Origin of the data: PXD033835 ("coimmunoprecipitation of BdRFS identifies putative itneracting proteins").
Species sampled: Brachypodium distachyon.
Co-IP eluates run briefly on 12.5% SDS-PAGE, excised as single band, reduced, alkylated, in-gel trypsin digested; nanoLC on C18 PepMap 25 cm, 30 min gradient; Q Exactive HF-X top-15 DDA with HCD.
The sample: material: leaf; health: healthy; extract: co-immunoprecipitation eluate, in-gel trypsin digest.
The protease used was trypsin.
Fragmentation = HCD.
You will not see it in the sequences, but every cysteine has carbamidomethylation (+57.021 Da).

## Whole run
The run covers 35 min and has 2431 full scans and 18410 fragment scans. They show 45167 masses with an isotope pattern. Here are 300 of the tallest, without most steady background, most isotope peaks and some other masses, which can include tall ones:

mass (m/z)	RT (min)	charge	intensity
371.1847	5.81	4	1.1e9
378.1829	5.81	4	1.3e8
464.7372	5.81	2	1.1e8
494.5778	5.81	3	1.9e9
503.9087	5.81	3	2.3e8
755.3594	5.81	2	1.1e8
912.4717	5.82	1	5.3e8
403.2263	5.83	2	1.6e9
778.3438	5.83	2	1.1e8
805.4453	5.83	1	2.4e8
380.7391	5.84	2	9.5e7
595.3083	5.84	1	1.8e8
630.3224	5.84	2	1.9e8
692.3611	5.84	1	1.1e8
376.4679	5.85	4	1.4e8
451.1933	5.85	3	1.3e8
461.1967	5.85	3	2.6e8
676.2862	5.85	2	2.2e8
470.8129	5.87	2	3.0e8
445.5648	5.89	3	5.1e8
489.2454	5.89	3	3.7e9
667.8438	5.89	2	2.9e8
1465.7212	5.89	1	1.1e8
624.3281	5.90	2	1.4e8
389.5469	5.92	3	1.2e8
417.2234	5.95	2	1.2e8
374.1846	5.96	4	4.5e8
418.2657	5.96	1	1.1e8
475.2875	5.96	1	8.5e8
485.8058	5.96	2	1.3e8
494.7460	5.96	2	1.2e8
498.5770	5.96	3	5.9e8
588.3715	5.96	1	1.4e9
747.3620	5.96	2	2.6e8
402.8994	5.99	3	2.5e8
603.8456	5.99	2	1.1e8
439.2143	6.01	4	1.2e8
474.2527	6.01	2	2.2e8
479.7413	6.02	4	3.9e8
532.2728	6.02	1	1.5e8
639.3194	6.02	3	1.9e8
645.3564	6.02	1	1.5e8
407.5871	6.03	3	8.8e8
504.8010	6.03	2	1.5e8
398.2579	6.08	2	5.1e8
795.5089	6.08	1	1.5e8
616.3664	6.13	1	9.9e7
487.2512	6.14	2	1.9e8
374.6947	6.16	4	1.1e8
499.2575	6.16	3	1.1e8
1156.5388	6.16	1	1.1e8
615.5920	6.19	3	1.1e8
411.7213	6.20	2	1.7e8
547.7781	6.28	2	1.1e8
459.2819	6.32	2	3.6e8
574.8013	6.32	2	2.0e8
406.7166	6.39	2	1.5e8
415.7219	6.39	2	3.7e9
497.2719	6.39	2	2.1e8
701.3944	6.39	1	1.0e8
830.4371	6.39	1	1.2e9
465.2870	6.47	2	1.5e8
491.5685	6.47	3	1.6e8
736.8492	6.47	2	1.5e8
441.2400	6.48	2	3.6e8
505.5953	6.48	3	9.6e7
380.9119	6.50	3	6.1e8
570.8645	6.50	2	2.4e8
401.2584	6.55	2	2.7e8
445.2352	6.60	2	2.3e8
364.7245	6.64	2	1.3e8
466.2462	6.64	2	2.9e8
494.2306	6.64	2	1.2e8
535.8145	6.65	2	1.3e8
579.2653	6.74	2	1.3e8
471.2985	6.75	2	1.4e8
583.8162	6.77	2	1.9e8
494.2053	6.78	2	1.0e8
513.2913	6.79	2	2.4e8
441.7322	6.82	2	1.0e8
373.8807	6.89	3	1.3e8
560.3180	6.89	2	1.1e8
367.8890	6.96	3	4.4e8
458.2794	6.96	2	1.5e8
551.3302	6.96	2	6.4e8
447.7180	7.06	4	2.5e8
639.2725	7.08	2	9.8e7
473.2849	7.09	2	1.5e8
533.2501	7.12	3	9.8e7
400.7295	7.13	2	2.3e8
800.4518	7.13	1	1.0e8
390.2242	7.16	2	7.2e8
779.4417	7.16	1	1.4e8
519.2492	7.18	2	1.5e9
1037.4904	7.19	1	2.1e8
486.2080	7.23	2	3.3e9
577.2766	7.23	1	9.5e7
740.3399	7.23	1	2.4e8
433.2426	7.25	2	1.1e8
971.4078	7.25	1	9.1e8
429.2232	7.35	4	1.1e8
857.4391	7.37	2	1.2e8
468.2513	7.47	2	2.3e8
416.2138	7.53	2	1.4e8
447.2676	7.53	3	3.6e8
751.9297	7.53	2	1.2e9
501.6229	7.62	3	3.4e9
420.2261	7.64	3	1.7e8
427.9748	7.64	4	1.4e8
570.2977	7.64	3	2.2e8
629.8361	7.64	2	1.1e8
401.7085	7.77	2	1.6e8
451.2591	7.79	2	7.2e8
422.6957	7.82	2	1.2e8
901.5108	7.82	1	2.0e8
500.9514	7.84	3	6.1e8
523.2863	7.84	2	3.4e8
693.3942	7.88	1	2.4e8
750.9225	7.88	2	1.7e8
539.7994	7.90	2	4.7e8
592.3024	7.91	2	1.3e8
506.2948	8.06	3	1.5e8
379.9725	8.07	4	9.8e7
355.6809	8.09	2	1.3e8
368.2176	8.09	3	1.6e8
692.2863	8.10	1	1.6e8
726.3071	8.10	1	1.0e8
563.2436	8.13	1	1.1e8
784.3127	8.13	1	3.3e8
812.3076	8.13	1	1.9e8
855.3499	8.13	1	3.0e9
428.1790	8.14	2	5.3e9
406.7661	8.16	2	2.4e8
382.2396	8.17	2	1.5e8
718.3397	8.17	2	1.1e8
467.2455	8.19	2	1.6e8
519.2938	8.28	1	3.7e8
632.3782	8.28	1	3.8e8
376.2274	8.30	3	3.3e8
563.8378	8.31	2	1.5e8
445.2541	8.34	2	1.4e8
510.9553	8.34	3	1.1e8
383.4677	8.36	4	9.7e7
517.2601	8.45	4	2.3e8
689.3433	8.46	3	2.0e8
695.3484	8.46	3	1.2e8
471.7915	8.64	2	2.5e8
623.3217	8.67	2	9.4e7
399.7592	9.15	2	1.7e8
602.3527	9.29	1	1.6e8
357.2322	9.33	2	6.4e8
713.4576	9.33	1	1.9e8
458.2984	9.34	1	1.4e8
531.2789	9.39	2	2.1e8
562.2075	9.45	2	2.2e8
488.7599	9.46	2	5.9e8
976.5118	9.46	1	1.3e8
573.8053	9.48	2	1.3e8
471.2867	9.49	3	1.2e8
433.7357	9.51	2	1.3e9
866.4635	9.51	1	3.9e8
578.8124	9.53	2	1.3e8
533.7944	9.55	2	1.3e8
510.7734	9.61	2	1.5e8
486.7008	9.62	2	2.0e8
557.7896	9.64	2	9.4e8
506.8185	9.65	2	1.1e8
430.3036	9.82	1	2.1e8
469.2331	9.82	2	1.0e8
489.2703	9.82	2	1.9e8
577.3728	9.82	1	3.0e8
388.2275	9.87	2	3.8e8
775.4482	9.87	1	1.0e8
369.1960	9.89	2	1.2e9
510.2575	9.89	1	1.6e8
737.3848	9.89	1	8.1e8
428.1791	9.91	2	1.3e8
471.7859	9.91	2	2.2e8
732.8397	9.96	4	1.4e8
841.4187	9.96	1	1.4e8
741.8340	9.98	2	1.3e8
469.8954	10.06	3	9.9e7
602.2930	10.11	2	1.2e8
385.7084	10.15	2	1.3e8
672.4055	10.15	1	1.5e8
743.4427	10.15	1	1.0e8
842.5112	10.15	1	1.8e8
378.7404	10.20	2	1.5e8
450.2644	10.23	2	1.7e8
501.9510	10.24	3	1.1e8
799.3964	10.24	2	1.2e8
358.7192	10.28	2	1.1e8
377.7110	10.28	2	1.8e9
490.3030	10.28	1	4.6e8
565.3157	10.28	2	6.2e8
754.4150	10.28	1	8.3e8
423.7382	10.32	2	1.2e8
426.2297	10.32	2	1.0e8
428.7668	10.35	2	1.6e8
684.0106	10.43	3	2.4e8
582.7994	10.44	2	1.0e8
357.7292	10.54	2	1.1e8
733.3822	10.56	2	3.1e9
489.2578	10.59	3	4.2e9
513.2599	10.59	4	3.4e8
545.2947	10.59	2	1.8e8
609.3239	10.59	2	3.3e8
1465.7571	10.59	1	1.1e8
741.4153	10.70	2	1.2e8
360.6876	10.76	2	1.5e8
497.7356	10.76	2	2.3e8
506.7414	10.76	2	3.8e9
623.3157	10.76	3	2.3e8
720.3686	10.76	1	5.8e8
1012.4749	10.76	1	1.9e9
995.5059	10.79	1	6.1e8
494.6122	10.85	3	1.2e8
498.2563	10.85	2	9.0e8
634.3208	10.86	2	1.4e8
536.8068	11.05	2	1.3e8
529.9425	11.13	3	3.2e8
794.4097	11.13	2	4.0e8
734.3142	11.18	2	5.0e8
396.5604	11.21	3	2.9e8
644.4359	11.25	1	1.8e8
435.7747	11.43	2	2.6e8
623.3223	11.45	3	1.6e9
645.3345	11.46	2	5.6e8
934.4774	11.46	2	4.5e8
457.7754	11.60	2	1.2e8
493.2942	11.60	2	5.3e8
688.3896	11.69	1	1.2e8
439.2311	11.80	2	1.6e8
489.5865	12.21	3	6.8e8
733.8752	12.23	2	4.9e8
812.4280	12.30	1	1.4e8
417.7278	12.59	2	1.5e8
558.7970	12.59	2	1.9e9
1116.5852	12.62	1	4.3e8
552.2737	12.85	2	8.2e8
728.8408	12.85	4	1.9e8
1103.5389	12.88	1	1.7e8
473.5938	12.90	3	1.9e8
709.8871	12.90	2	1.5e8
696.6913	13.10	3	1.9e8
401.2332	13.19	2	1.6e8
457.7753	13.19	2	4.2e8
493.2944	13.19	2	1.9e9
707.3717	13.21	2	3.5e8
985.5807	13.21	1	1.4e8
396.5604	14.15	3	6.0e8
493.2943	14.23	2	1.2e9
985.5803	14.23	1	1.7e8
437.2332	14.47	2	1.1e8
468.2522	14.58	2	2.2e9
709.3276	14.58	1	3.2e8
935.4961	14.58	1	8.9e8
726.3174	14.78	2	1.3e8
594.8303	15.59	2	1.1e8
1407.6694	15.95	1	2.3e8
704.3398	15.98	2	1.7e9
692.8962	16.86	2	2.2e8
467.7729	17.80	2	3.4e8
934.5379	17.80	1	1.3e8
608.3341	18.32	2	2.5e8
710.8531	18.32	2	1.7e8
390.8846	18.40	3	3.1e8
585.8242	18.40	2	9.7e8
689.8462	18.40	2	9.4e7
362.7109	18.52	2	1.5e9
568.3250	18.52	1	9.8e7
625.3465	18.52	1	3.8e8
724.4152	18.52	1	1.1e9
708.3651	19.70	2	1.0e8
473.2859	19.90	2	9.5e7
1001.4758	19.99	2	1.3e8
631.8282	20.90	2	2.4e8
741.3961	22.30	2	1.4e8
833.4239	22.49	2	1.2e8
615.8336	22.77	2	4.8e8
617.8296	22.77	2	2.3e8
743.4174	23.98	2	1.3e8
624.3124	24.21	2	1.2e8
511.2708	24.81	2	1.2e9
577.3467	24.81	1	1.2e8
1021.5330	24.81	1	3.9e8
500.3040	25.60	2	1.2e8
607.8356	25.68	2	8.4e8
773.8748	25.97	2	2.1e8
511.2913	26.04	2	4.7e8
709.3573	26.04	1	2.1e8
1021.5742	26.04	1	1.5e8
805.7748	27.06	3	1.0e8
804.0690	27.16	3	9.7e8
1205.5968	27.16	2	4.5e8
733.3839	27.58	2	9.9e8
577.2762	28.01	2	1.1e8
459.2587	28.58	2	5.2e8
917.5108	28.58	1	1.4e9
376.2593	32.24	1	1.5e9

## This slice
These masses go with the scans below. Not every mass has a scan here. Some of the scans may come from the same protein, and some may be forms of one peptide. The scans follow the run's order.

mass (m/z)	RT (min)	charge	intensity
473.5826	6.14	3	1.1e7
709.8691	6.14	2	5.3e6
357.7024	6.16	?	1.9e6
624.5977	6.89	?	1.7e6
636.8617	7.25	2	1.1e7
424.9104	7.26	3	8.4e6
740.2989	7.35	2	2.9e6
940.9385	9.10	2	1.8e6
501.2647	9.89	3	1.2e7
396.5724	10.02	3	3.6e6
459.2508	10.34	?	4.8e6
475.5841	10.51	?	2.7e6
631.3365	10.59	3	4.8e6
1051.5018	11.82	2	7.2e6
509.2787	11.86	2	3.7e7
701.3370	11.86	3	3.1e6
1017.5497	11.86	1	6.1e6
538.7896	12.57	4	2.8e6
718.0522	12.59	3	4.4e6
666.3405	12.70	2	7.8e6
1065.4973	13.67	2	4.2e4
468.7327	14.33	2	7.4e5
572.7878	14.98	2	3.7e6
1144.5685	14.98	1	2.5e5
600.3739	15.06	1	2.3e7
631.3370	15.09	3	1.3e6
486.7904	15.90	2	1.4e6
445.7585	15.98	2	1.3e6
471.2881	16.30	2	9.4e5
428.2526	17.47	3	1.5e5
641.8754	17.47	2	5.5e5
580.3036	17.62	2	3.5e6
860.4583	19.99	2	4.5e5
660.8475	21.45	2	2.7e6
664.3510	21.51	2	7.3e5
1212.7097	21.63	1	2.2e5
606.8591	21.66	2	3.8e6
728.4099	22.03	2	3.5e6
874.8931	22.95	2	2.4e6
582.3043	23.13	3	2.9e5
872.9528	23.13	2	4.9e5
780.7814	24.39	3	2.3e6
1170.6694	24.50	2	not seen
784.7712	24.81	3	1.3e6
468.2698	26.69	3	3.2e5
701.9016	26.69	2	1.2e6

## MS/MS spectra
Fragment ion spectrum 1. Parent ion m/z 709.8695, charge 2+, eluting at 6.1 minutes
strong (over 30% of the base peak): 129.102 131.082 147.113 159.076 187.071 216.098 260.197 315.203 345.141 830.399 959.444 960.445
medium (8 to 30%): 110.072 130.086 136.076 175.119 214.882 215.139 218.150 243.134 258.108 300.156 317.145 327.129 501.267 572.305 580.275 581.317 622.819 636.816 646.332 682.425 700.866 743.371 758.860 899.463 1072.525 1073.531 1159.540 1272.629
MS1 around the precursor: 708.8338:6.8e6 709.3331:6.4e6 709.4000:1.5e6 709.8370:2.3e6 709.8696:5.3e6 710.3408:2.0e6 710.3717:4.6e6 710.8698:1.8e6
Likeliest peptide: AGELRDKEMELK - very likely
Source protein: a variant or close relative of Clp R domain-containing protein (LOC100825356, I1ITH3)
Annotation: y1-H2O+ (129.102), y1-NH3+ (130.086), y1+ (147.113), b3+ (258.108), y2+ (260.197), internal GEL (300.156), b10++ (580.275), y9++ (581.317), b11++ (636.816), precursor-H2O++ (700.866), b8+ (899.463), b10+ (1159.540), b11+ (1272.629)

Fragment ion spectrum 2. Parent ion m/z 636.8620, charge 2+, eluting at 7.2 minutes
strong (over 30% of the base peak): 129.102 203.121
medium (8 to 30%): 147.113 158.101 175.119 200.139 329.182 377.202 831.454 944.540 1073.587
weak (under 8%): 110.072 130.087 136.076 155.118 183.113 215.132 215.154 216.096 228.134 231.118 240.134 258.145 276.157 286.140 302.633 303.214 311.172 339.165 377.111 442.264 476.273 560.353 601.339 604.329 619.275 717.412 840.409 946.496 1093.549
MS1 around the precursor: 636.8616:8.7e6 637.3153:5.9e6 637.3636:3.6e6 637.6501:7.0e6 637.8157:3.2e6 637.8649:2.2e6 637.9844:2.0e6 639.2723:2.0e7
Likeliest peptide: AKEINLQVTEK - near certain
Source protein: Clp R domain-containing protein (LOC100825356, I1ITH3)
Annotation: y1-H2O+ (129.102), y1-NH3+ (130.087), y1+ (147.113), b2-NH3+ (183.113), b2+ (200.139), y2-H2O+ (258.145), y2+ (276.157), b3-H2O+ (311.172), b3+ (329.182), y3+ (377.202), b4+ (442.264), y4+ (476.273), y10++ (601.339), y5+ (604.329), y6+ (717.412), y7+ (831.454), y8+ (944.540), y9+ (1073.587)

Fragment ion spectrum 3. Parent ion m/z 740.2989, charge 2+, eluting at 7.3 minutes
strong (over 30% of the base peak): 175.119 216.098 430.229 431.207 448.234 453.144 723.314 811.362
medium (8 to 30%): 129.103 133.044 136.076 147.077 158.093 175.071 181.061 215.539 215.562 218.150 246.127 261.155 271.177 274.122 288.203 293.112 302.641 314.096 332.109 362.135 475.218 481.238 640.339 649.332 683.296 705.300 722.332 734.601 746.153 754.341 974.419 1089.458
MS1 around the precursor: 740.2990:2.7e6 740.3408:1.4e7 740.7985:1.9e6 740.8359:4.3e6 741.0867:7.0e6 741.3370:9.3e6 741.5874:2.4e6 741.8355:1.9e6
Likeliest peptide: SSTDDYGASDGYNK - near certain
Source protein: Uncharacterized protein (BRADI_5g10040v3, I1IXQ5)
Annotation: y1-H2O+ (129.103), imm Y (136.076), a2+ (147.077), b2+ (175.071), y2+ (261.155), y4+ (481.238), y6+ (683.296), y7+ (754.341), y8+ (811.362), y9+ (974.419), y10+ (1089.458)

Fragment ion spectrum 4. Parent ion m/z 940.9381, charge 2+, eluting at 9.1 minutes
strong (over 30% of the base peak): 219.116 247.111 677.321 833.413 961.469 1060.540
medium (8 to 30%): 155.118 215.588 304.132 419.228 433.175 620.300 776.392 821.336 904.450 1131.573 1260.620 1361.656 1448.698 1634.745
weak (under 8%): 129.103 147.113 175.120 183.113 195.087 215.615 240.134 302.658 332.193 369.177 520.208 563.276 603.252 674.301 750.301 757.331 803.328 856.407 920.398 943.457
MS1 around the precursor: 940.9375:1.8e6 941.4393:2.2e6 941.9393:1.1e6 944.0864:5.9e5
Likeliest peptide: M[Oxidation]VGESTEAVGAGVGGGSSGQK - near certain
Source protein: a variant or close relative of Clp R domain-containing protein (LOC100825356, I1ITH3)
Annotation: y1-H2O+ (129.103), y1+ (147.113), b2-CH4SO+ (183.113), a2+ (219.116), b3-CH4SO+ (240.134), b2+ (247.111), b3+ (304.132), y3+ (332.193), b4-CH4SO+ (369.177), y4+ (419.228), b4+ (433.175), b5+ (520.208), y6+ (563.276), b6-H2O+ (603.252), y7+ (620.300), y8+ (677.321), b7+ (750.301), y9+ (776.392), b8-H2O+ (803.328), b8+ (821.336), y10+ (833.413), b9-CH4SO+ (856.407), y11+ (904.450), b9+ (920.398), y12-H2O+ (943.457), y12+ (961.469), y13+ (1060.540), y14+ (1131.573), y15+ (1260.620), y16+ (1361.656), y17+ (1448.698), y19+ (1634.745)

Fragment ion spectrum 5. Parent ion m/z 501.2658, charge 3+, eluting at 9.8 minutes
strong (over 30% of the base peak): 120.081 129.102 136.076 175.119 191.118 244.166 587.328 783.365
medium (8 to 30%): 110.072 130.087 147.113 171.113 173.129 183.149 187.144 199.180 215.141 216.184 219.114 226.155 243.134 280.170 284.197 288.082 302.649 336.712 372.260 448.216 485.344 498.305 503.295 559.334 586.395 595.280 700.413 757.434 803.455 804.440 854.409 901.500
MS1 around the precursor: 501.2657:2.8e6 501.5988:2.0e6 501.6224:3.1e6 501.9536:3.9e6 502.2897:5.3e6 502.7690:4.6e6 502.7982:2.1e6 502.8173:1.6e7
Likeliest peptide: ITN[Deamidated]GDVPETIEGKK - likely
Source protein: a variant or close relative of Clp R domain-containing protein (LOC100825356, I1ITH3), if the peptide is right
Annotation: y1-H2O+ (129.102), y1-NH3+ (130.087), y1+ (147.113), a2+ (187.144), b2+ (215.141), y7+ (804.440), y8+ (901.500)

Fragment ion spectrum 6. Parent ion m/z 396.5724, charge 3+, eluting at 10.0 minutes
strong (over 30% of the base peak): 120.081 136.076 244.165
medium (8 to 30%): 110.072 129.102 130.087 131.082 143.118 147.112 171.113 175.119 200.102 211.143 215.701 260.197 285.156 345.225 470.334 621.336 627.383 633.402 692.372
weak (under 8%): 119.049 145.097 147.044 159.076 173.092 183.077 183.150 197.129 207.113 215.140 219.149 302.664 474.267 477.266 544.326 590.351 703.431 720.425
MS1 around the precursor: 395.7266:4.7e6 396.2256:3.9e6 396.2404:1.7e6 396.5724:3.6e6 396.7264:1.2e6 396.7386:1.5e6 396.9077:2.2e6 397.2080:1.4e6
Likeliest peptide: AQITAIIDKSK - toss-up or AQITALIDKSK - toss-up
Source protein: Clp R domain-containing protein (LOC100825356, I1ITH3)
Annotation for the leading candidate: y1-H2O+ (129.102), y1-NH3+ (130.087), y1+ (147.112), b2-NH3+ (183.077), b2+ (200.102), y4+ (477.266), y5+ (590.351), y6+ (703.431)

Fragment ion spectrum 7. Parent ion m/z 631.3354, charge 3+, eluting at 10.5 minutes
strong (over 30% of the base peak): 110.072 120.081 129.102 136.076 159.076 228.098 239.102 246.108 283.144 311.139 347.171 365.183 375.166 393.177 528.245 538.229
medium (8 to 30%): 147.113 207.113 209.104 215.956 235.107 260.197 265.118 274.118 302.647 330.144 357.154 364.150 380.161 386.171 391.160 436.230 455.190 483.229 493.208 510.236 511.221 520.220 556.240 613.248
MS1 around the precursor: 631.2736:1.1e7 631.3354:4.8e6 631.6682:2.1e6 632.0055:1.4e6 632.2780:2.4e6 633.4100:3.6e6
Likeliest peptide: HAQVPEEARELDKELK - very likely
Source protein: Clp R domain-containing protein (LOC100825356, I1ITH3)
Annotation: imm H (110.072), y1-H2O+ (129.102), y1+ (147.113), b2+ (209.104), y2+ (260.197), b4+ (436.230)

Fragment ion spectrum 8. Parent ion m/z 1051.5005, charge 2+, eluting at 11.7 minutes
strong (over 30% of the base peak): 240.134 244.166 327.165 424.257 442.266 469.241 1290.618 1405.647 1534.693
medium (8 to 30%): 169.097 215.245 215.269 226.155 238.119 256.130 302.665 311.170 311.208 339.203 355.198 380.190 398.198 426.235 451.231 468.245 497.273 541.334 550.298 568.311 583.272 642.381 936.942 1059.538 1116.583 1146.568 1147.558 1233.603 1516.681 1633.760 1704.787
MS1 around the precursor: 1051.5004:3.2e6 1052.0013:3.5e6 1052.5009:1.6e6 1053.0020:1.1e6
Likeliest peptide: AASPAAVEDGSSSNTDTVPTPK - near certain
Source protein: ACT domain-containing protein ACR (LOC100823896, I1I287)
Annotation: internal PA (169.097), y2-H2O+ (226.155), internal ASP-H2O (238.119), internal PAA (240.134), y2+ (244.166), internal ASP (256.130), b4+ (327.165), internal PAAV (339.203), b5-H2O+ (380.190), b5+ (398.198), y4-H2O+ (424.257), y4+ (442.266), b6-H2O+ (451.231), internal PAAVE (468.245), b6+ (469.241), y5+ (541.334), b7-H2O+ (550.298), b7+ (568.311), internal PAAVED (583.272), y6+ (642.381), y19++ (936.942), y10+ (1059.538), y11+ (1146.568), y12+ (1233.603), y13+ (1290.618), y14+ (1405.647), y15-H2O+ (1516.681), y15+ (1534.693), y16+ (1633.760), y17+ (1704.787)

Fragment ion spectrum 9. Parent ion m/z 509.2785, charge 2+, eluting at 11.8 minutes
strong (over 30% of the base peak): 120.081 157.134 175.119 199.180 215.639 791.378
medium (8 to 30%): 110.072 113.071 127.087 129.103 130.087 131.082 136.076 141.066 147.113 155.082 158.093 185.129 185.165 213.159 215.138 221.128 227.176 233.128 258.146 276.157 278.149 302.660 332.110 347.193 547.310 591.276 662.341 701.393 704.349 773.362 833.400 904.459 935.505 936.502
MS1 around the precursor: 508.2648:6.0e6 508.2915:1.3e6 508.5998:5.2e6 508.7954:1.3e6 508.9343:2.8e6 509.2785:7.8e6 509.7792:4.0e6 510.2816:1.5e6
Likeliest peptide: LLEDSLAEK - near certain
Source protein: Clp R domain-containing protein (LOC100825356, I1ITH3)
Annotation: y1-H2O+ (129.103), y1-NH3+ (130.087), y1+ (147.113), a2+ (199.180), b2+ (227.176), y2-H2O+ (258.146), y2+ (276.157), internal EDS (332.110), y3+ (347.193), y5+ (547.310), y6+ (662.341), y7-H2O+ (773.362), y7+ (791.378), y8+ (904.459)

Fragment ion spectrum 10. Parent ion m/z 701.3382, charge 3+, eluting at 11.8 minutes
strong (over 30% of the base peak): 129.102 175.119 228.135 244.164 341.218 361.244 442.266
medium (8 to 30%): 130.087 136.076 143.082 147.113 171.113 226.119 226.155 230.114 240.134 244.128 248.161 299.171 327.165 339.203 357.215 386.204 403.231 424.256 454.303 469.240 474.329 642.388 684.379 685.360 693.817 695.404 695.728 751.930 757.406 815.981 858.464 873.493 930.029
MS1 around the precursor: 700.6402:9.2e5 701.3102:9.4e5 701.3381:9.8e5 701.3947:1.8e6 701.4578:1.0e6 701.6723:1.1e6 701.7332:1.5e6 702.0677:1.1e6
Same neutral mass as scan 8, in a different charge state and at about the same time. The peaks in common include that scan's b4+, b6+, y2+, y4+ and y6+.
Likeliest peptide: AASPAAVEDGSSSNTDTVPTPK - very likely
Source protein: ACT domain-containing protein ACR (LOC100823896, I1I287)
Annotation: y1-H2O+ (129.102), y1-NH3+ (130.087), b2+ (143.082), y1+ (147.113), y2-H2O+ (226.155), b3+ (230.114), internal PAA (240.134), y2+ (244.164), a4+ (299.171), b4+ (327.165), internal PAAV (339.203), y4-H2O+ (424.256), y4+ (442.266), b6+ (469.240), y6+ (642.388), y7+ (757.406), y8+ (858.464)

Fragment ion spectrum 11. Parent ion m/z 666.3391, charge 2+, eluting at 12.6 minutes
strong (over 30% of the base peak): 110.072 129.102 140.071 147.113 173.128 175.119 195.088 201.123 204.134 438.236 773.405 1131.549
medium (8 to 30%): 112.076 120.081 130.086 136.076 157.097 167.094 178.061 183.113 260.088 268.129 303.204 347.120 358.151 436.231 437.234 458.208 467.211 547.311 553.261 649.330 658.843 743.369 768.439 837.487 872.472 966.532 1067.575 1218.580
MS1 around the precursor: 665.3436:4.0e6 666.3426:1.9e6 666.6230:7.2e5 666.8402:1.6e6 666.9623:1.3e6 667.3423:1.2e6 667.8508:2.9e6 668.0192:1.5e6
Likeliest peptide: ISSGDVPETIEGK - near certain
Source protein: Clp R domain-containing protein (LOC100825356, I1ITH3)
Annotation: y1-H2O+ (129.102), y1-NH3+ (130.086), y1+ (147.113), a2+ (173.128), b2-H2O+ (183.113), b2+ (201.123), y2+ (204.134), internal SGD (260.088), internal SSGD (347.120), y5+ (547.311), y7+ (773.405), y8+ (872.472), y11+ (1131.549), y12+ (1218.580)

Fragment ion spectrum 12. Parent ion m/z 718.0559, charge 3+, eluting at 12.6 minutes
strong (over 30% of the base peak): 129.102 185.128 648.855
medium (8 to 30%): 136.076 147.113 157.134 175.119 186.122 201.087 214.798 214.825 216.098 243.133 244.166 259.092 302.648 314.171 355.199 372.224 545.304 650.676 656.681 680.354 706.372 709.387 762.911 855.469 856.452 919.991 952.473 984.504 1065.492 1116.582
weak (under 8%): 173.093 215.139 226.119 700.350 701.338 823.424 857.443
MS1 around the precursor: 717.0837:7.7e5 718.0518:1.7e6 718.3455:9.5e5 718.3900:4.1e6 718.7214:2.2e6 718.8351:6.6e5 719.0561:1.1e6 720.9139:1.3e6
Likeliest peptide: LAEEGKLDPVVGRQDQIER - very likely
Source protein: a variant or close relative of Clp R domain-containing protein (LOC100825356, I1ITH3)
Annotation: a2+ (157.134), internal AE-CO (173.093), y1+ (175.119), b2+ (185.128), internal GK (186.122), internal AE (201.087), internal IE-CO (215.139), internal IE (243.133), internal EE (259.092), b3+ (314.171), y4+ (545.304), y11++ (648.855), y17+++ (656.681), y18+++ (680.354), y12++ (706.372), y13++ (762.911), y15++ (855.469), y16++ (919.991), y17++ (984.504)

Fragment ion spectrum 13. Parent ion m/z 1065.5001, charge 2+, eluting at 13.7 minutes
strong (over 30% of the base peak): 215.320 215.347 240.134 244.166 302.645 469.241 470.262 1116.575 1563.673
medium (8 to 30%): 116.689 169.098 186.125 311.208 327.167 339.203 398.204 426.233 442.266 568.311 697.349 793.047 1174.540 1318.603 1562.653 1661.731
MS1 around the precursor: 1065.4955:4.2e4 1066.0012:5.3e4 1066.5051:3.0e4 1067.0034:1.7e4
Likeliest peptide: unidentified

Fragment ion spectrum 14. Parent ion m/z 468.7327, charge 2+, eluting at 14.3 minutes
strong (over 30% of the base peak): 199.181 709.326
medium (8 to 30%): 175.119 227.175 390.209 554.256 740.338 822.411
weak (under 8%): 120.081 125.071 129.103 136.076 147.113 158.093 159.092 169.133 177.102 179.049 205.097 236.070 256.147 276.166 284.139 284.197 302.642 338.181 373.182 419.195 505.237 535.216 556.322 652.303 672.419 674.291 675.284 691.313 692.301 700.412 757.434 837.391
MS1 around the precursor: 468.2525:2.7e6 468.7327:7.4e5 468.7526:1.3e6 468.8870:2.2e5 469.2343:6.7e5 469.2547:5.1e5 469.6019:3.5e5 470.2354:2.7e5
Likeliest peptide: VPWSEYR - very likely
Source protein: aspartate transaminase (LOC100831644, I1IDH8)
Annotation: imm Y (136.076), y1-NH3+ (158.093), imm W (159.092), a2+ (169.133), y1+ (175.119), y2+ (338.181), y6++ (419.195), y4+ (554.256), y5+ (740.338), y6+ (837.391)
Probable co-eluting peptide: IIGFDNTR, charge 2, m/z 468.25; its peaks: b2+ (227.175), y2+ (276.166), b3+ (284.197), y3+ (390.209), y4+ (505.237), y5+ (652.303), y6+ (709.326), y7+ (822.411)

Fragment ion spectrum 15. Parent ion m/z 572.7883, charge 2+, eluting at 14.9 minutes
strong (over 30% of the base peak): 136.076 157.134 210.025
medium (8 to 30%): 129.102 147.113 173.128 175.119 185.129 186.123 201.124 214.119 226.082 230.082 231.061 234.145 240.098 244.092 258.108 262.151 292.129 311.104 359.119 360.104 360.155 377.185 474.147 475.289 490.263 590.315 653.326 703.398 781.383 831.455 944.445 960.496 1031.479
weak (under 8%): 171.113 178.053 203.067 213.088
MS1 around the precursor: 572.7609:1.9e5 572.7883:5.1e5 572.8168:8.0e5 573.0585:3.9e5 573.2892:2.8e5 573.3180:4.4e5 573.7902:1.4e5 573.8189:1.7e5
Likeliest peptide: LSYQYISDR - near certain
Source protein: Clp R domain-containing protein (LOC100825356, I1ITH3)
Annotation: imm Y (136.076), a2+ (173.128), y1+ (175.119), b2+ (201.124), y3-NH3+ (360.155), y4+ (490.263), y5+ (653.326), y6+ (781.383), y7+ (944.445), y8+ (1031.479)
Probable co-eluting peptide: ALEQLDAAVSK, charge 2, m/z 572.82; its peaks: y1+ (147.113), b2+ (185.129), y2+ (234.145), y5+ (475.289), y6+ (590.315), y7+ (703.398), y8+ (831.455), y9+ (960.496)

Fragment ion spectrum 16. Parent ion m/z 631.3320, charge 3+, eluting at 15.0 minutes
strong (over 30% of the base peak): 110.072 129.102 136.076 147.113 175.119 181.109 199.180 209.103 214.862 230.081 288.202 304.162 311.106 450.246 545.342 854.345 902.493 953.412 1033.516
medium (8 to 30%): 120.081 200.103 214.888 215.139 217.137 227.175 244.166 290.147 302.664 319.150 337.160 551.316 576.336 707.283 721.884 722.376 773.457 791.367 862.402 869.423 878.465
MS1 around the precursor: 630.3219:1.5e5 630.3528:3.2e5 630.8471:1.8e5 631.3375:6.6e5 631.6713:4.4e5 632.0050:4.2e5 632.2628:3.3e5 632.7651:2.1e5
Likeliest peptide: HAQLPDEAKELDKELR - near certain
Source protein: a variant or close relative of Clp R domain-containing protein (LOC100825356, I1ITH3)
Annotation: imm H (110.072), y1+ (175.119), a2+ (181.109), b2+ (209.103), y2+ (288.202), b3-H2O+ (319.150), b3+ (337.160), b4+ (450.246), y4+ (545.342), y9++ (551.316), y12++ (721.884), y6+ (773.457), b7+ (791.367), b8+ (862.402), y7+ (902.493)

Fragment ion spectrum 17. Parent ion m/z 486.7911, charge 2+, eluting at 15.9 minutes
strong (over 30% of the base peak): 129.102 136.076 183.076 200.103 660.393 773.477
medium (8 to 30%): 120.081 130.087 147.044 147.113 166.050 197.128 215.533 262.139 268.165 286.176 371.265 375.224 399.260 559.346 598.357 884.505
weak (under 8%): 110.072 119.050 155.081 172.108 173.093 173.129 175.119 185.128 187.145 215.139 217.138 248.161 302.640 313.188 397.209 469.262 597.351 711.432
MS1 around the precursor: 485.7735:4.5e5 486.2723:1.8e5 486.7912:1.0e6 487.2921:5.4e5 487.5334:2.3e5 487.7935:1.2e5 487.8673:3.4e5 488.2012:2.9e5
Likeliest peptide: AQITAIIDK - toss-up or AQITALIDK - toss-up
Source protein: Clp R domain-containing protein (LOC100825356, I1ITH3)
Annotation for the leading candidate: y1-H2O+ (129.102), y1-NH3+ (130.087), y1+ (147.113), internal TA-H2O (155.081), a2+ (172.108), internal TA (173.093), b2-NH3+ (183.076), internal AI (185.128), internal IT-CO (187.145), internal IT-H2O (197.128), b2+ (200.103), internal IT (215.139), y2+ (262.139), internal ITA-H2O (268.165), internal ITA (286.176), b3+ (313.188), y3+ (375.224), b4-NH3+ (397.209), internal ITAI (399.260), y5+ (559.346), b6+ (598.357), y6+ (660.393), y7+ (773.477), y8-NH3+ (884.505)

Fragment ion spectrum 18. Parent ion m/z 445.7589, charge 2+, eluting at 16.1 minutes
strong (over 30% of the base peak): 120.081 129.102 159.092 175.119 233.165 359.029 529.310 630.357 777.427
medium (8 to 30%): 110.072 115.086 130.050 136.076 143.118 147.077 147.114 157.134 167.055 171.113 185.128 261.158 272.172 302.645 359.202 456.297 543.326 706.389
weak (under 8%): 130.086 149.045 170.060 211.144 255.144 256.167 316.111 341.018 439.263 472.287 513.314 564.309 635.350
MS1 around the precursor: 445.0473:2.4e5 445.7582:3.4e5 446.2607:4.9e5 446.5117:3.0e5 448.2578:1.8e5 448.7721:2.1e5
Likeliest peptide: LAAAFIQ[Deamidated]R - very likely
Source protein: aspartate transaminase (LOC100831644, I1IDH8)
Annotation: imm F (120.081), a2+ (157.134), y1+ (175.119), b2+ (185.128), b3+ (256.167), y4+ (564.309), y5+ (635.350), y6+ (706.389), y7+ (777.427)

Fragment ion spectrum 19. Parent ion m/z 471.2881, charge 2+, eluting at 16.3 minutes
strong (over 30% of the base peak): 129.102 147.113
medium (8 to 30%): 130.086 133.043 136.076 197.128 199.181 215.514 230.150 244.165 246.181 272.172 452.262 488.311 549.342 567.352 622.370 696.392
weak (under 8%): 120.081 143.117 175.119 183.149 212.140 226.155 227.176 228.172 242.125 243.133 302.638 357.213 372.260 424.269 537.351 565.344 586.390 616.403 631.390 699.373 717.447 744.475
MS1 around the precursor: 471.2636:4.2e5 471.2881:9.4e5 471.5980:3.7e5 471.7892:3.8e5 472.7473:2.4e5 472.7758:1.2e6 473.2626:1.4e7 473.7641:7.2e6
Likeliest peptide: [Gln->pyro-Glu]-QLTKLEVK - near certain
Source protein: Clp R domain-containing protein (LOC100825356, I1ITH3)
Annotation: y1-H2O+ (129.102), y1-NH3+ (130.086), y1+ (147.113), a2+ (197.128), y2-H2O+ (228.172), y2+ (246.181), y3-H2O+ (357.213), y4+ (488.311), b5-H2O+ (549.342), b5+ (567.352), y5+ (616.403), b6+ (696.392), y6+ (717.447)

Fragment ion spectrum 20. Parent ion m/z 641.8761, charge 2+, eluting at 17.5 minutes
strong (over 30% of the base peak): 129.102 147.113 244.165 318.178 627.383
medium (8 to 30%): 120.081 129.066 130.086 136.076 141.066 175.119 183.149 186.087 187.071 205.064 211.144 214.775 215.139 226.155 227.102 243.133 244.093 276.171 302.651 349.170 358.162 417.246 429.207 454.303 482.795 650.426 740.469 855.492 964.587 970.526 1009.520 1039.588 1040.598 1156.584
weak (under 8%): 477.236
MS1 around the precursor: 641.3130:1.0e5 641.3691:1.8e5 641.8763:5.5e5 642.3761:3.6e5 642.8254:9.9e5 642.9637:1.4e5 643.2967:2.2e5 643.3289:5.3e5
Likeliest peptide: IEDFKPVPLPK - near certain
Source protein: HP domain-containing protein (LOC100836127, I1HV92)
Annotation: imm F (120.081), y1-H2O+ (129.102), y1-NH3+ (130.086), y1+ (147.113), a2+ (215.139), y2-H2O+ (226.155), b2+ (243.133), y2+ (244.165), b3+ (358.162), y4+ (454.303), y6+ (650.426), b9+ (1039.588), y9+ (1040.598)

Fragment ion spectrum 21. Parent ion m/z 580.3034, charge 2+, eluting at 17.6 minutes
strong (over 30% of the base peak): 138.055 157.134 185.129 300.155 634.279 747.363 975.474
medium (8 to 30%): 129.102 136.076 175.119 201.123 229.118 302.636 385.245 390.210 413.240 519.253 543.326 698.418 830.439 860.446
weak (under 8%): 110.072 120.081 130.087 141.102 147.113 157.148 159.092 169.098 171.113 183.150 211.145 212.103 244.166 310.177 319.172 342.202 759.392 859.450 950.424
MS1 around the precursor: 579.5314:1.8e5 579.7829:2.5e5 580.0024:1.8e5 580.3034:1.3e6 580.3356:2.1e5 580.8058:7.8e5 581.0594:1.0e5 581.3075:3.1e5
Likeliest peptide: AIDLIDEAGSR - near certain
Source protein: Clp R domain-containing protein (LOC100825356, I1ITH3)
Annotation: a2+ (157.134), y1+ (175.119), b2+ (185.129), internal ID-CO (201.123), internal ID (229.118), b3+ (300.155), y3+ (319.172), internal IDL (342.202), a4+ (385.245), y4+ (390.210), b4+ (413.240), y5+ (519.253), y6+ (634.279), y7+ (747.363), y8+ (860.446), y9+ (975.474)

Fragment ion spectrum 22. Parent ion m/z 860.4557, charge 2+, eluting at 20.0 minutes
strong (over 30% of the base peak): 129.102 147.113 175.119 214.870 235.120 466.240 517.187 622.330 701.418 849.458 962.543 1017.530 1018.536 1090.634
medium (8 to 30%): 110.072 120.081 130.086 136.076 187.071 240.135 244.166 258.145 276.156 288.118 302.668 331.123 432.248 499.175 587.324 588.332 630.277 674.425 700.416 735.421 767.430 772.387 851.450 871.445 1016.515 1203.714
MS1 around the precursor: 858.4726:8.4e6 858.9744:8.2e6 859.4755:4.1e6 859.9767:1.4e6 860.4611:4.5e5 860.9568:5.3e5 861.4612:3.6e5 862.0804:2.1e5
Likeliest peptide: ADTNDLKLNLGVGAYR - near certain
Source protein: aspartate transaminase (LOC100831644, I1IDH8)
Annotation: imm Y (136.076), y1+ (175.119), b2+ (187.071), b3+ (288.118), internal DTN (331.123), y4+ (466.240), b5-H2O+ (499.175), b5+ (517.187), y6+ (622.330), b6+ (630.277), y7+ (735.421), y14++ (767.430), y8+ (849.458), precursor-H2O++ (851.450), b8+ (871.445), y9+ (962.543), y10+ (1090.634), y11+ (1203.714)

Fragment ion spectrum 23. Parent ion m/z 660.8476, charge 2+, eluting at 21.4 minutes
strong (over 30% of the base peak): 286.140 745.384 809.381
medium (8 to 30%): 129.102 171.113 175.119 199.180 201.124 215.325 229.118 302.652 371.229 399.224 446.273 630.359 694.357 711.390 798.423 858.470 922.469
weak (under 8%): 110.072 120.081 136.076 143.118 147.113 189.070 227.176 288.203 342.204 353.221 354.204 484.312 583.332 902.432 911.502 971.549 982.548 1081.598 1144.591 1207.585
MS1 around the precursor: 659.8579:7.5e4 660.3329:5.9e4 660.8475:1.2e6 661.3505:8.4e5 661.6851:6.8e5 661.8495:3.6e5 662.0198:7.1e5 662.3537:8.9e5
Likeliest peptide: LGDLLDTM[Oxidation]SALR - near certain
Source protein: ACT domain-containing protein ACR (LOC100823896, I1I287)
Annotation: a2+ (143.118), b2+ (171.113), y1+ (175.119), internal LL-CO (199.180), internal DL-CO (201.124), internal LL (227.176), internal DL (229.118), b3+ (286.140), y2+ (288.203), internal DLL (342.204), a4+ (371.229), b4+ (399.224), y4+ (446.273), y6-CH4SO+ (630.359), y6+ (694.357), y7-CH4SO+ (745.384), y7+ (809.381), y8-CH4SO+ (858.470), y8+ (922.469), y9-CH4SO+ (971.549)

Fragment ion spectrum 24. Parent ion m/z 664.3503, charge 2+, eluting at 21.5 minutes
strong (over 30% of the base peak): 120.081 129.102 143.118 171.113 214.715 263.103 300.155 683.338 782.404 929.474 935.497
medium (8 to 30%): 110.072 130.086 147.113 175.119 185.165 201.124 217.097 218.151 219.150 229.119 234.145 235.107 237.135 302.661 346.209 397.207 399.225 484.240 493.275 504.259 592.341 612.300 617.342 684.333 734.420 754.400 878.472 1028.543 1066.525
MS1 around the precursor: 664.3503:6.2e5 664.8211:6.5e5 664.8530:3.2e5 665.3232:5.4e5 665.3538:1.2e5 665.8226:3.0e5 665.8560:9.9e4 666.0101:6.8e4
Likeliest peptide: GLEVFVAQSYSK - near certain
Source protein: aspartate transaminase (LOC100831644, I1IDH8)
Annotation: imm F (120.081), y1-H2O+ (129.102), y1-NH3+ (130.086), a2+ (143.118), y1+ (147.113), b2+ (171.113), internal EV-CO (201.124), internal EV (229.119), y2+ (234.145), b3+ (300.155), y3+ (397.207), b4+ (399.225), y4+ (484.240), y5+ (612.300), y6+ (683.338), y7+ (782.404), y8+ (929.474), y9+ (1028.543)

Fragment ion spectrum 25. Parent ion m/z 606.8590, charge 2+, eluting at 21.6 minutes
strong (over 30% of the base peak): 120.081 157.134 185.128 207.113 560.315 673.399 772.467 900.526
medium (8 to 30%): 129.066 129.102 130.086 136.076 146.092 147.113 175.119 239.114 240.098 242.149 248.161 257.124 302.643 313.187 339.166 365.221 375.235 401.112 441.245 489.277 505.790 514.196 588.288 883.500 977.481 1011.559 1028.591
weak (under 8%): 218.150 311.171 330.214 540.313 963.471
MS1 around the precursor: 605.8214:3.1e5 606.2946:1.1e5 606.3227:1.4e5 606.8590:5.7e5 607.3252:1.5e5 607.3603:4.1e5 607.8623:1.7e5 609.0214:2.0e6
Likeliest peptide: ALQQVLANSLR - near certain
Source protein: ACT domain-containing protein ACR (LOC100823896, I1I287)
Annotation: a2+ (157.134), y1+ (175.119), b2+ (185.128), internal LQ (242.149), internal QQ (257.124), b3+ (313.187), y3+ (375.235), b4+ (441.245), y4+ (489.277), y9-H2O++ (505.790), b5+ (540.313), y5+ (560.315), y6+ (673.399), y7+ (772.467), y8-NH3+ (883.500), y8+ (900.526), y9-NH3+ (1011.559), y9+ (1028.591)

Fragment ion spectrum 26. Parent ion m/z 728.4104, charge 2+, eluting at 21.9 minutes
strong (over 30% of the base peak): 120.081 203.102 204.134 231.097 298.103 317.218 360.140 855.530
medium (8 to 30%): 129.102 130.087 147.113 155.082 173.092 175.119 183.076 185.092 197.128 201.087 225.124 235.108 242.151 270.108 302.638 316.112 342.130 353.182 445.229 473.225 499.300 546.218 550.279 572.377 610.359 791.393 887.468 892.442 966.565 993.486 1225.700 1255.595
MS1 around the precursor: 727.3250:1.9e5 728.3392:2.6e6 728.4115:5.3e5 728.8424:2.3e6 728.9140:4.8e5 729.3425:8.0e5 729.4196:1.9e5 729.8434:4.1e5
Likeliest peptide: TEELQPSVLNVVK - near certain
Source protein: aspartate transaminase (LOC100831644, I1IDH8)
Annotation: y1-H2O+ (129.102), y1-NH3+ (130.087), y1+ (147.113), internal PS (185.092), a2+ (203.102), b2+ (231.097), internal LQ (242.151), b3-H2O+ (342.130), b3+ (360.140), a4+ (445.229), b4+ (473.225), y5+ (572.377), internal PSVLNV (610.359), y8+ (855.530), y9-NH3+ (966.565)
Probable co-eluting peptide: EADFTTDDMILGK, charge 2, m/z 728.34; its peaks: b2+ (201.087), y2+ (204.134), b3+ (316.112), y3+ (317.218), y7+ (791.393), y8+ (892.442), y9+ (993.486), y11+ (1255.595)

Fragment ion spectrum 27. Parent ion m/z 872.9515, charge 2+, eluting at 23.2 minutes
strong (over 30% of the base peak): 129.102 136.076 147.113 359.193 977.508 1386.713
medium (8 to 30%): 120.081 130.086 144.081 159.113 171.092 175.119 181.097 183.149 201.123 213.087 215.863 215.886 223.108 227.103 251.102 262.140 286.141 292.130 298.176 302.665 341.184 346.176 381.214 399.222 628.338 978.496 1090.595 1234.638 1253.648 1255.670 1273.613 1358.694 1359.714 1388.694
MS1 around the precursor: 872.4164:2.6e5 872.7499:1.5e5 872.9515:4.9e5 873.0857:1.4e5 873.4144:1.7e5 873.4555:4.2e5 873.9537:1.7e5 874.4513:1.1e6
Compared with scan 15, the neutral mass is about 600.33 Da heavier. Shared peaks include that scan's b2+. Moved by the same mass: that scan's y4+ to 1090.595 (y9+ here), y5+ to 1253.648 (y10+ here).
Likeliest peptide: LSYQYISDRFLPDK - near certain
Source protein: Clp R domain-containing protein (LOC100825356, I1ITH3)
Annotation: imm F (120.081), y1-H2O+ (129.102), y1-NH3+ (130.086), imm Y (136.076), y1+ (147.113), b2+ (201.123), internal PD (213.087), internal SY-CO (223.108), internal SY (251.102), y2+ (262.140), internal YQ (292.130), y3-H2O+ (341.184), b3-H2O+ (346.176), y3+ (359.193), y8+ (977.508), y9+ (1090.595), y10+ (1253.648), b10+ (1273.613), b11+ (1386.713)

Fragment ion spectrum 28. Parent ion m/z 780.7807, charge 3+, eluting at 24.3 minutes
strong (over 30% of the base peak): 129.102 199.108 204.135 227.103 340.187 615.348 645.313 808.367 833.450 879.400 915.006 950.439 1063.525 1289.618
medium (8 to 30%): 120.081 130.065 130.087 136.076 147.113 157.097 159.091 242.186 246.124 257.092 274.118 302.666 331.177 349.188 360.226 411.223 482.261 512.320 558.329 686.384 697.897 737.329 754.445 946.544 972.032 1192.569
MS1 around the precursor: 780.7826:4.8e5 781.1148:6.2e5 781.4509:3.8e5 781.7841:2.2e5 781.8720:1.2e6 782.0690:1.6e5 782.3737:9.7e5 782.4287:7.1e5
Likeliest peptide: VGLKNPNRPIASFIFAGPTGVGK - near certain
Source protein: Clp R domain-containing protein (LOC100825356, I1ITH3)
Annotation: imm F (120.081), a2+ (129.102), y1-NH3+ (130.087), y1+ (147.113), b2+ (157.097), y2+ (204.135), a3+ (242.186), y4+ (360.226), b5+ (512.320), y6+ (558.329), y7+ (615.348), y8+ (686.384), b13++ (697.897), b14++ (754.445), y9+ (833.450), y18++ (915.006), y10+ (946.544), y19++ (972.032)

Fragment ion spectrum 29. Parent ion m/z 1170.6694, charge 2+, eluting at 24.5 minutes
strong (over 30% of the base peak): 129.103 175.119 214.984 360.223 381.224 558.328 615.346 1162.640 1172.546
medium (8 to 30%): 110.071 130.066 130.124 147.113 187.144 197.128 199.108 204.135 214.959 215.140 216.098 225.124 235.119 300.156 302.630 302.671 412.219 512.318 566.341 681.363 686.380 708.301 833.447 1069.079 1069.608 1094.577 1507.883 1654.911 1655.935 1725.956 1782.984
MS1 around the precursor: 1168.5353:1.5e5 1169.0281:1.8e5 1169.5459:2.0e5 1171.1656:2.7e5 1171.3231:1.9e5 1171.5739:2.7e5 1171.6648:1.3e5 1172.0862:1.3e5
Same neutral mass as scan 28, in a different charge state and at about the same time. Recurring here: scan 28's b5+, y1+, y2+, y4+, y6+, y7+, y8+ and y9+.
Likeliest peptide: VGLKNPNRPIASFIFAGPTGVGK - very likely
Source protein: Clp R domain-containing protein (LOC100825356, I1ITH3)
Annotation: a2+ (129.103), y1+ (147.113), internal PT (199.108), y2+ (204.135), y4+ (360.223), internal PTGVG (412.219), b5+ (512.318), y6+ (558.328), y7+ (615.346), y8+ (686.380), y9+ (833.447), b21++ (1069.079), y12-H2O+ (1162.640), b14+ (1507.883), b15+ (1654.911), b16+ (1725.956), b17+ (1782.984)

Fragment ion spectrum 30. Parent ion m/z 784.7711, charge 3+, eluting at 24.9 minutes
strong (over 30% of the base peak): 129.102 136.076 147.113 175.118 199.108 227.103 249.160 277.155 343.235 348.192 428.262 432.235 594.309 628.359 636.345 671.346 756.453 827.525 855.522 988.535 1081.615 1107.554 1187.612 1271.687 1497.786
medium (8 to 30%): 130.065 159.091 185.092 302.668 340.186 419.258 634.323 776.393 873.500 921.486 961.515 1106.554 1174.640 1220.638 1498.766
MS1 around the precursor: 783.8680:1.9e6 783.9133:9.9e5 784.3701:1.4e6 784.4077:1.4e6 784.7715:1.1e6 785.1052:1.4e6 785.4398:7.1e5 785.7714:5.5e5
Likeliest peptide: RFQPVKVPEPSVDETIEILR - very likely
Source protein: Clp R domain-containing protein (LOC100825356, I1ITH3)
Annotation: y1+ (175.118), b7-H2O++ (419.258), b7++ (428.262), b3+ (432.235), b5+ (628.359), y11++ (636.345), b6+ (756.453), a7+ (827.525), b7+ (855.522), y7+ (873.500), y8+ (988.535), b9+ (1081.615), y10+ (1174.640), y11+ (1271.687), y13+ (1497.786)

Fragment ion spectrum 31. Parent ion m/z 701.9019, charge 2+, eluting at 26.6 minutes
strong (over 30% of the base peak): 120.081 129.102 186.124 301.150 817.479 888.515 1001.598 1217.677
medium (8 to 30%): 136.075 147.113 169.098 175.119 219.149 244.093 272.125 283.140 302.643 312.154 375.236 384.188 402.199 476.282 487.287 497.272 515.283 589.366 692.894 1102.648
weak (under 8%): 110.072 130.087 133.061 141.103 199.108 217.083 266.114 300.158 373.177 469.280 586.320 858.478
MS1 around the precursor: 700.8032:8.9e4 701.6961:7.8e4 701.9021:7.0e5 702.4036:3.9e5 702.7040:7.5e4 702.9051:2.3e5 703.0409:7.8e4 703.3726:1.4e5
Likeliest peptide: GKDTIADLLTSIR - near certain
Source protein: Small ribosomal subunit protein uS8c (rps8, B3TN85)
Annotation: b2-NH3+ (169.098), y1+ (175.119), b2+ (186.124), internal DT (217.083), b3-H2O+ (283.140), internal IAD (300.158), b3+ (301.150), y3+ (375.236), b4-H2O+ (384.188), b4+ (402.199), y4+ (476.282), a5+ (487.287), b5-H2O+ (497.272), b5+ (515.283), b6+ (586.320), y5+ (589.366), precursor-H2O++ (692.894), y7+ (817.479), y8+ (888.515), y9+ (1001.598), y10+ (1102.648), y11+ (1217.677)

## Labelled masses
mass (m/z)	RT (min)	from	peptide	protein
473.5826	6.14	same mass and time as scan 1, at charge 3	AGELRDKEMELK	a variant or close relative of Clp R domain-containing protein (I1ITH3)
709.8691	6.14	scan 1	AGELRDKEMELK	a variant or close relative of Clp R domain-containing protein (I1ITH3)
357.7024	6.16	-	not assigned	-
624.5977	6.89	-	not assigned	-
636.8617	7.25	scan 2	AKEINLQVTEK	Clp R domain-containing protein (I1ITH3)
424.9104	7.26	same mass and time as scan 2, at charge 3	AKEINLQVTEK	Clp R domain-containing protein (I1ITH3)
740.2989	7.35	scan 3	SSTDDYGASDGYNK	Uncharacterized protein (I1IXQ5)
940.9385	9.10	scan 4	M[Oxidation]VGESTEAVGAGVGGGSSGQK	a variant or close relative of Clp R domain-containing protein (I1ITH3)
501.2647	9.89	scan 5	ITN[Deamidated]GDVPETIEGKK (uncertain)	a variant or close relative of Clp R domain-containing protein (I1ITH3), if the peptide is right
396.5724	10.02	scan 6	AQITAIIDKSK (I or L uncertain)	Clp R domain-containing protein (I1ITH3)
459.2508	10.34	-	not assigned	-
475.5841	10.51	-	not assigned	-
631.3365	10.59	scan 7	HAQVPEEARELDKELK	Clp R domain-containing protein (I1ITH3)
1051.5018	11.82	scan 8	AASPAAVEDGSSSNTDTVPTPK	ACT domain-containing protein ACR (I1I287)
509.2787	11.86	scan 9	LLEDSLAEK	Clp R domain-containing protein (I1ITH3)
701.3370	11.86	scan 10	AASPAAVEDGSSSNTDTVPTPK	ACT domain-containing protein ACR (I1I287)
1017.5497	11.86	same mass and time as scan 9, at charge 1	LLEDSLAEK	Clp R domain-containing protein (I1ITH3)
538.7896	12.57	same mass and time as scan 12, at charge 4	LAEEGKLDPVVGRQDQIER	a variant or close relative of Clp R domain-containing protein (I1ITH3)
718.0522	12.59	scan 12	LAEEGKLDPVVGRQDQIER	a variant or close relative of Clp R domain-containing protein (I1ITH3)
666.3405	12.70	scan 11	ISSGDVPETIEGK	Clp R domain-containing protein (I1ITH3)
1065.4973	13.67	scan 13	not assigned	-
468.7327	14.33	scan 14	VPWSEYR	aspartate transaminase (I1IDH8)
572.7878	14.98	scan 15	LSYQYISDR	Clp R domain-containing protein (I1ITH3)
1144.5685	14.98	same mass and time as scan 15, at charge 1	LSYQYISDR	Clp R domain-containing protein (I1ITH3)
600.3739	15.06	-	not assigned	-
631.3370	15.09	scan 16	HAQLPDEAKELDKELR	a variant or close relative of Clp R domain-containing protein (I1ITH3)
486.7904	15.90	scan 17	AQITAIIDK (I or L uncertain)	Clp R domain-containing protein (I1ITH3)
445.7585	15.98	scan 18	LAAAFIQ[Deamidated]R	aspartate transaminase (I1IDH8)
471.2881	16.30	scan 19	[Gln->pyro-Glu]-QLTKLEVK	Clp R domain-containing protein (I1ITH3)
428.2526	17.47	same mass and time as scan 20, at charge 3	IEDFKPVPLPK	HP domain-containing protein (I1HV92)
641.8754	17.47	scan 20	IEDFKPVPLPK	HP domain-containing protein (I1HV92)
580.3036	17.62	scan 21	AIDLIDEAGSR	Clp R domain-containing protein (I1ITH3)
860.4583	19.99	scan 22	ADTNDLKLNLGVGAYR	aspartate transaminase (I1IDH8)
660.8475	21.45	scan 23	LGDLLDTM[Oxidation]SALR	ACT domain-containing protein ACR (I1I287)
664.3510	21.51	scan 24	GLEVFVAQSYSK	aspartate transaminase (I1IDH8)
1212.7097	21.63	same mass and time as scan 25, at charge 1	ALQQVLANSLR	ACT domain-containing protein ACR (I1I287)
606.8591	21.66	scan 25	ALQQVLANSLR	ACT domain-containing protein ACR (I1I287)
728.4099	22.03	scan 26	TEELQPSVLNVVK	aspartate transaminase (I1IDH8)
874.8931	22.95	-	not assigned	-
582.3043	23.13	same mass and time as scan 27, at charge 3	LSYQYISDRFLPDK	Clp R domain-containing protein (I1ITH3)
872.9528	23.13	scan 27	LSYQYISDRFLPDK	Clp R domain-containing protein (I1ITH3)
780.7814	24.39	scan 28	VGLKNPNRPIASFIFAGPTGVGK	Clp R domain-containing protein (I1ITH3)
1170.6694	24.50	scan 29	VGLKNPNRPIASFIFAGPTGVGK	Clp R domain-containing protein (I1ITH3)
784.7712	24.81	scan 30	RFQPVKVPEPSVDETIEILR	Clp R domain-containing protein (I1ITH3)
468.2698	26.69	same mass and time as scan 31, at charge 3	GKDTIADLLTSIR	rps8
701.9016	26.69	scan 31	GKDTIADLLTSIR	rps8

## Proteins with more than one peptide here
- Scans 1, 2, 4, 6, 7, 9, 11, 12, 15, 16, 17, 19, 21, 27, 28, 29 and 30: 16 peptides of Clp R domain-containing protein (LOC100825356, I1ITH3) or of its close relatives. Scan 5 may belong here too.
- Scans 8, 10, 23 and 25: 3 peptides of ACT domain-containing protein ACR (LOC100823896, I1I287). These scans cover residues 55-76, 98-109 and 258-268 of its 281 residues.
- Scans 14, 18, 22, 24 and 26: 5 peptides of aspartate transaminase (LOC100831644, I1IDH8). These scans cover residues 75-103, 162-169, 195-201 and 289-300 of its 455 residues.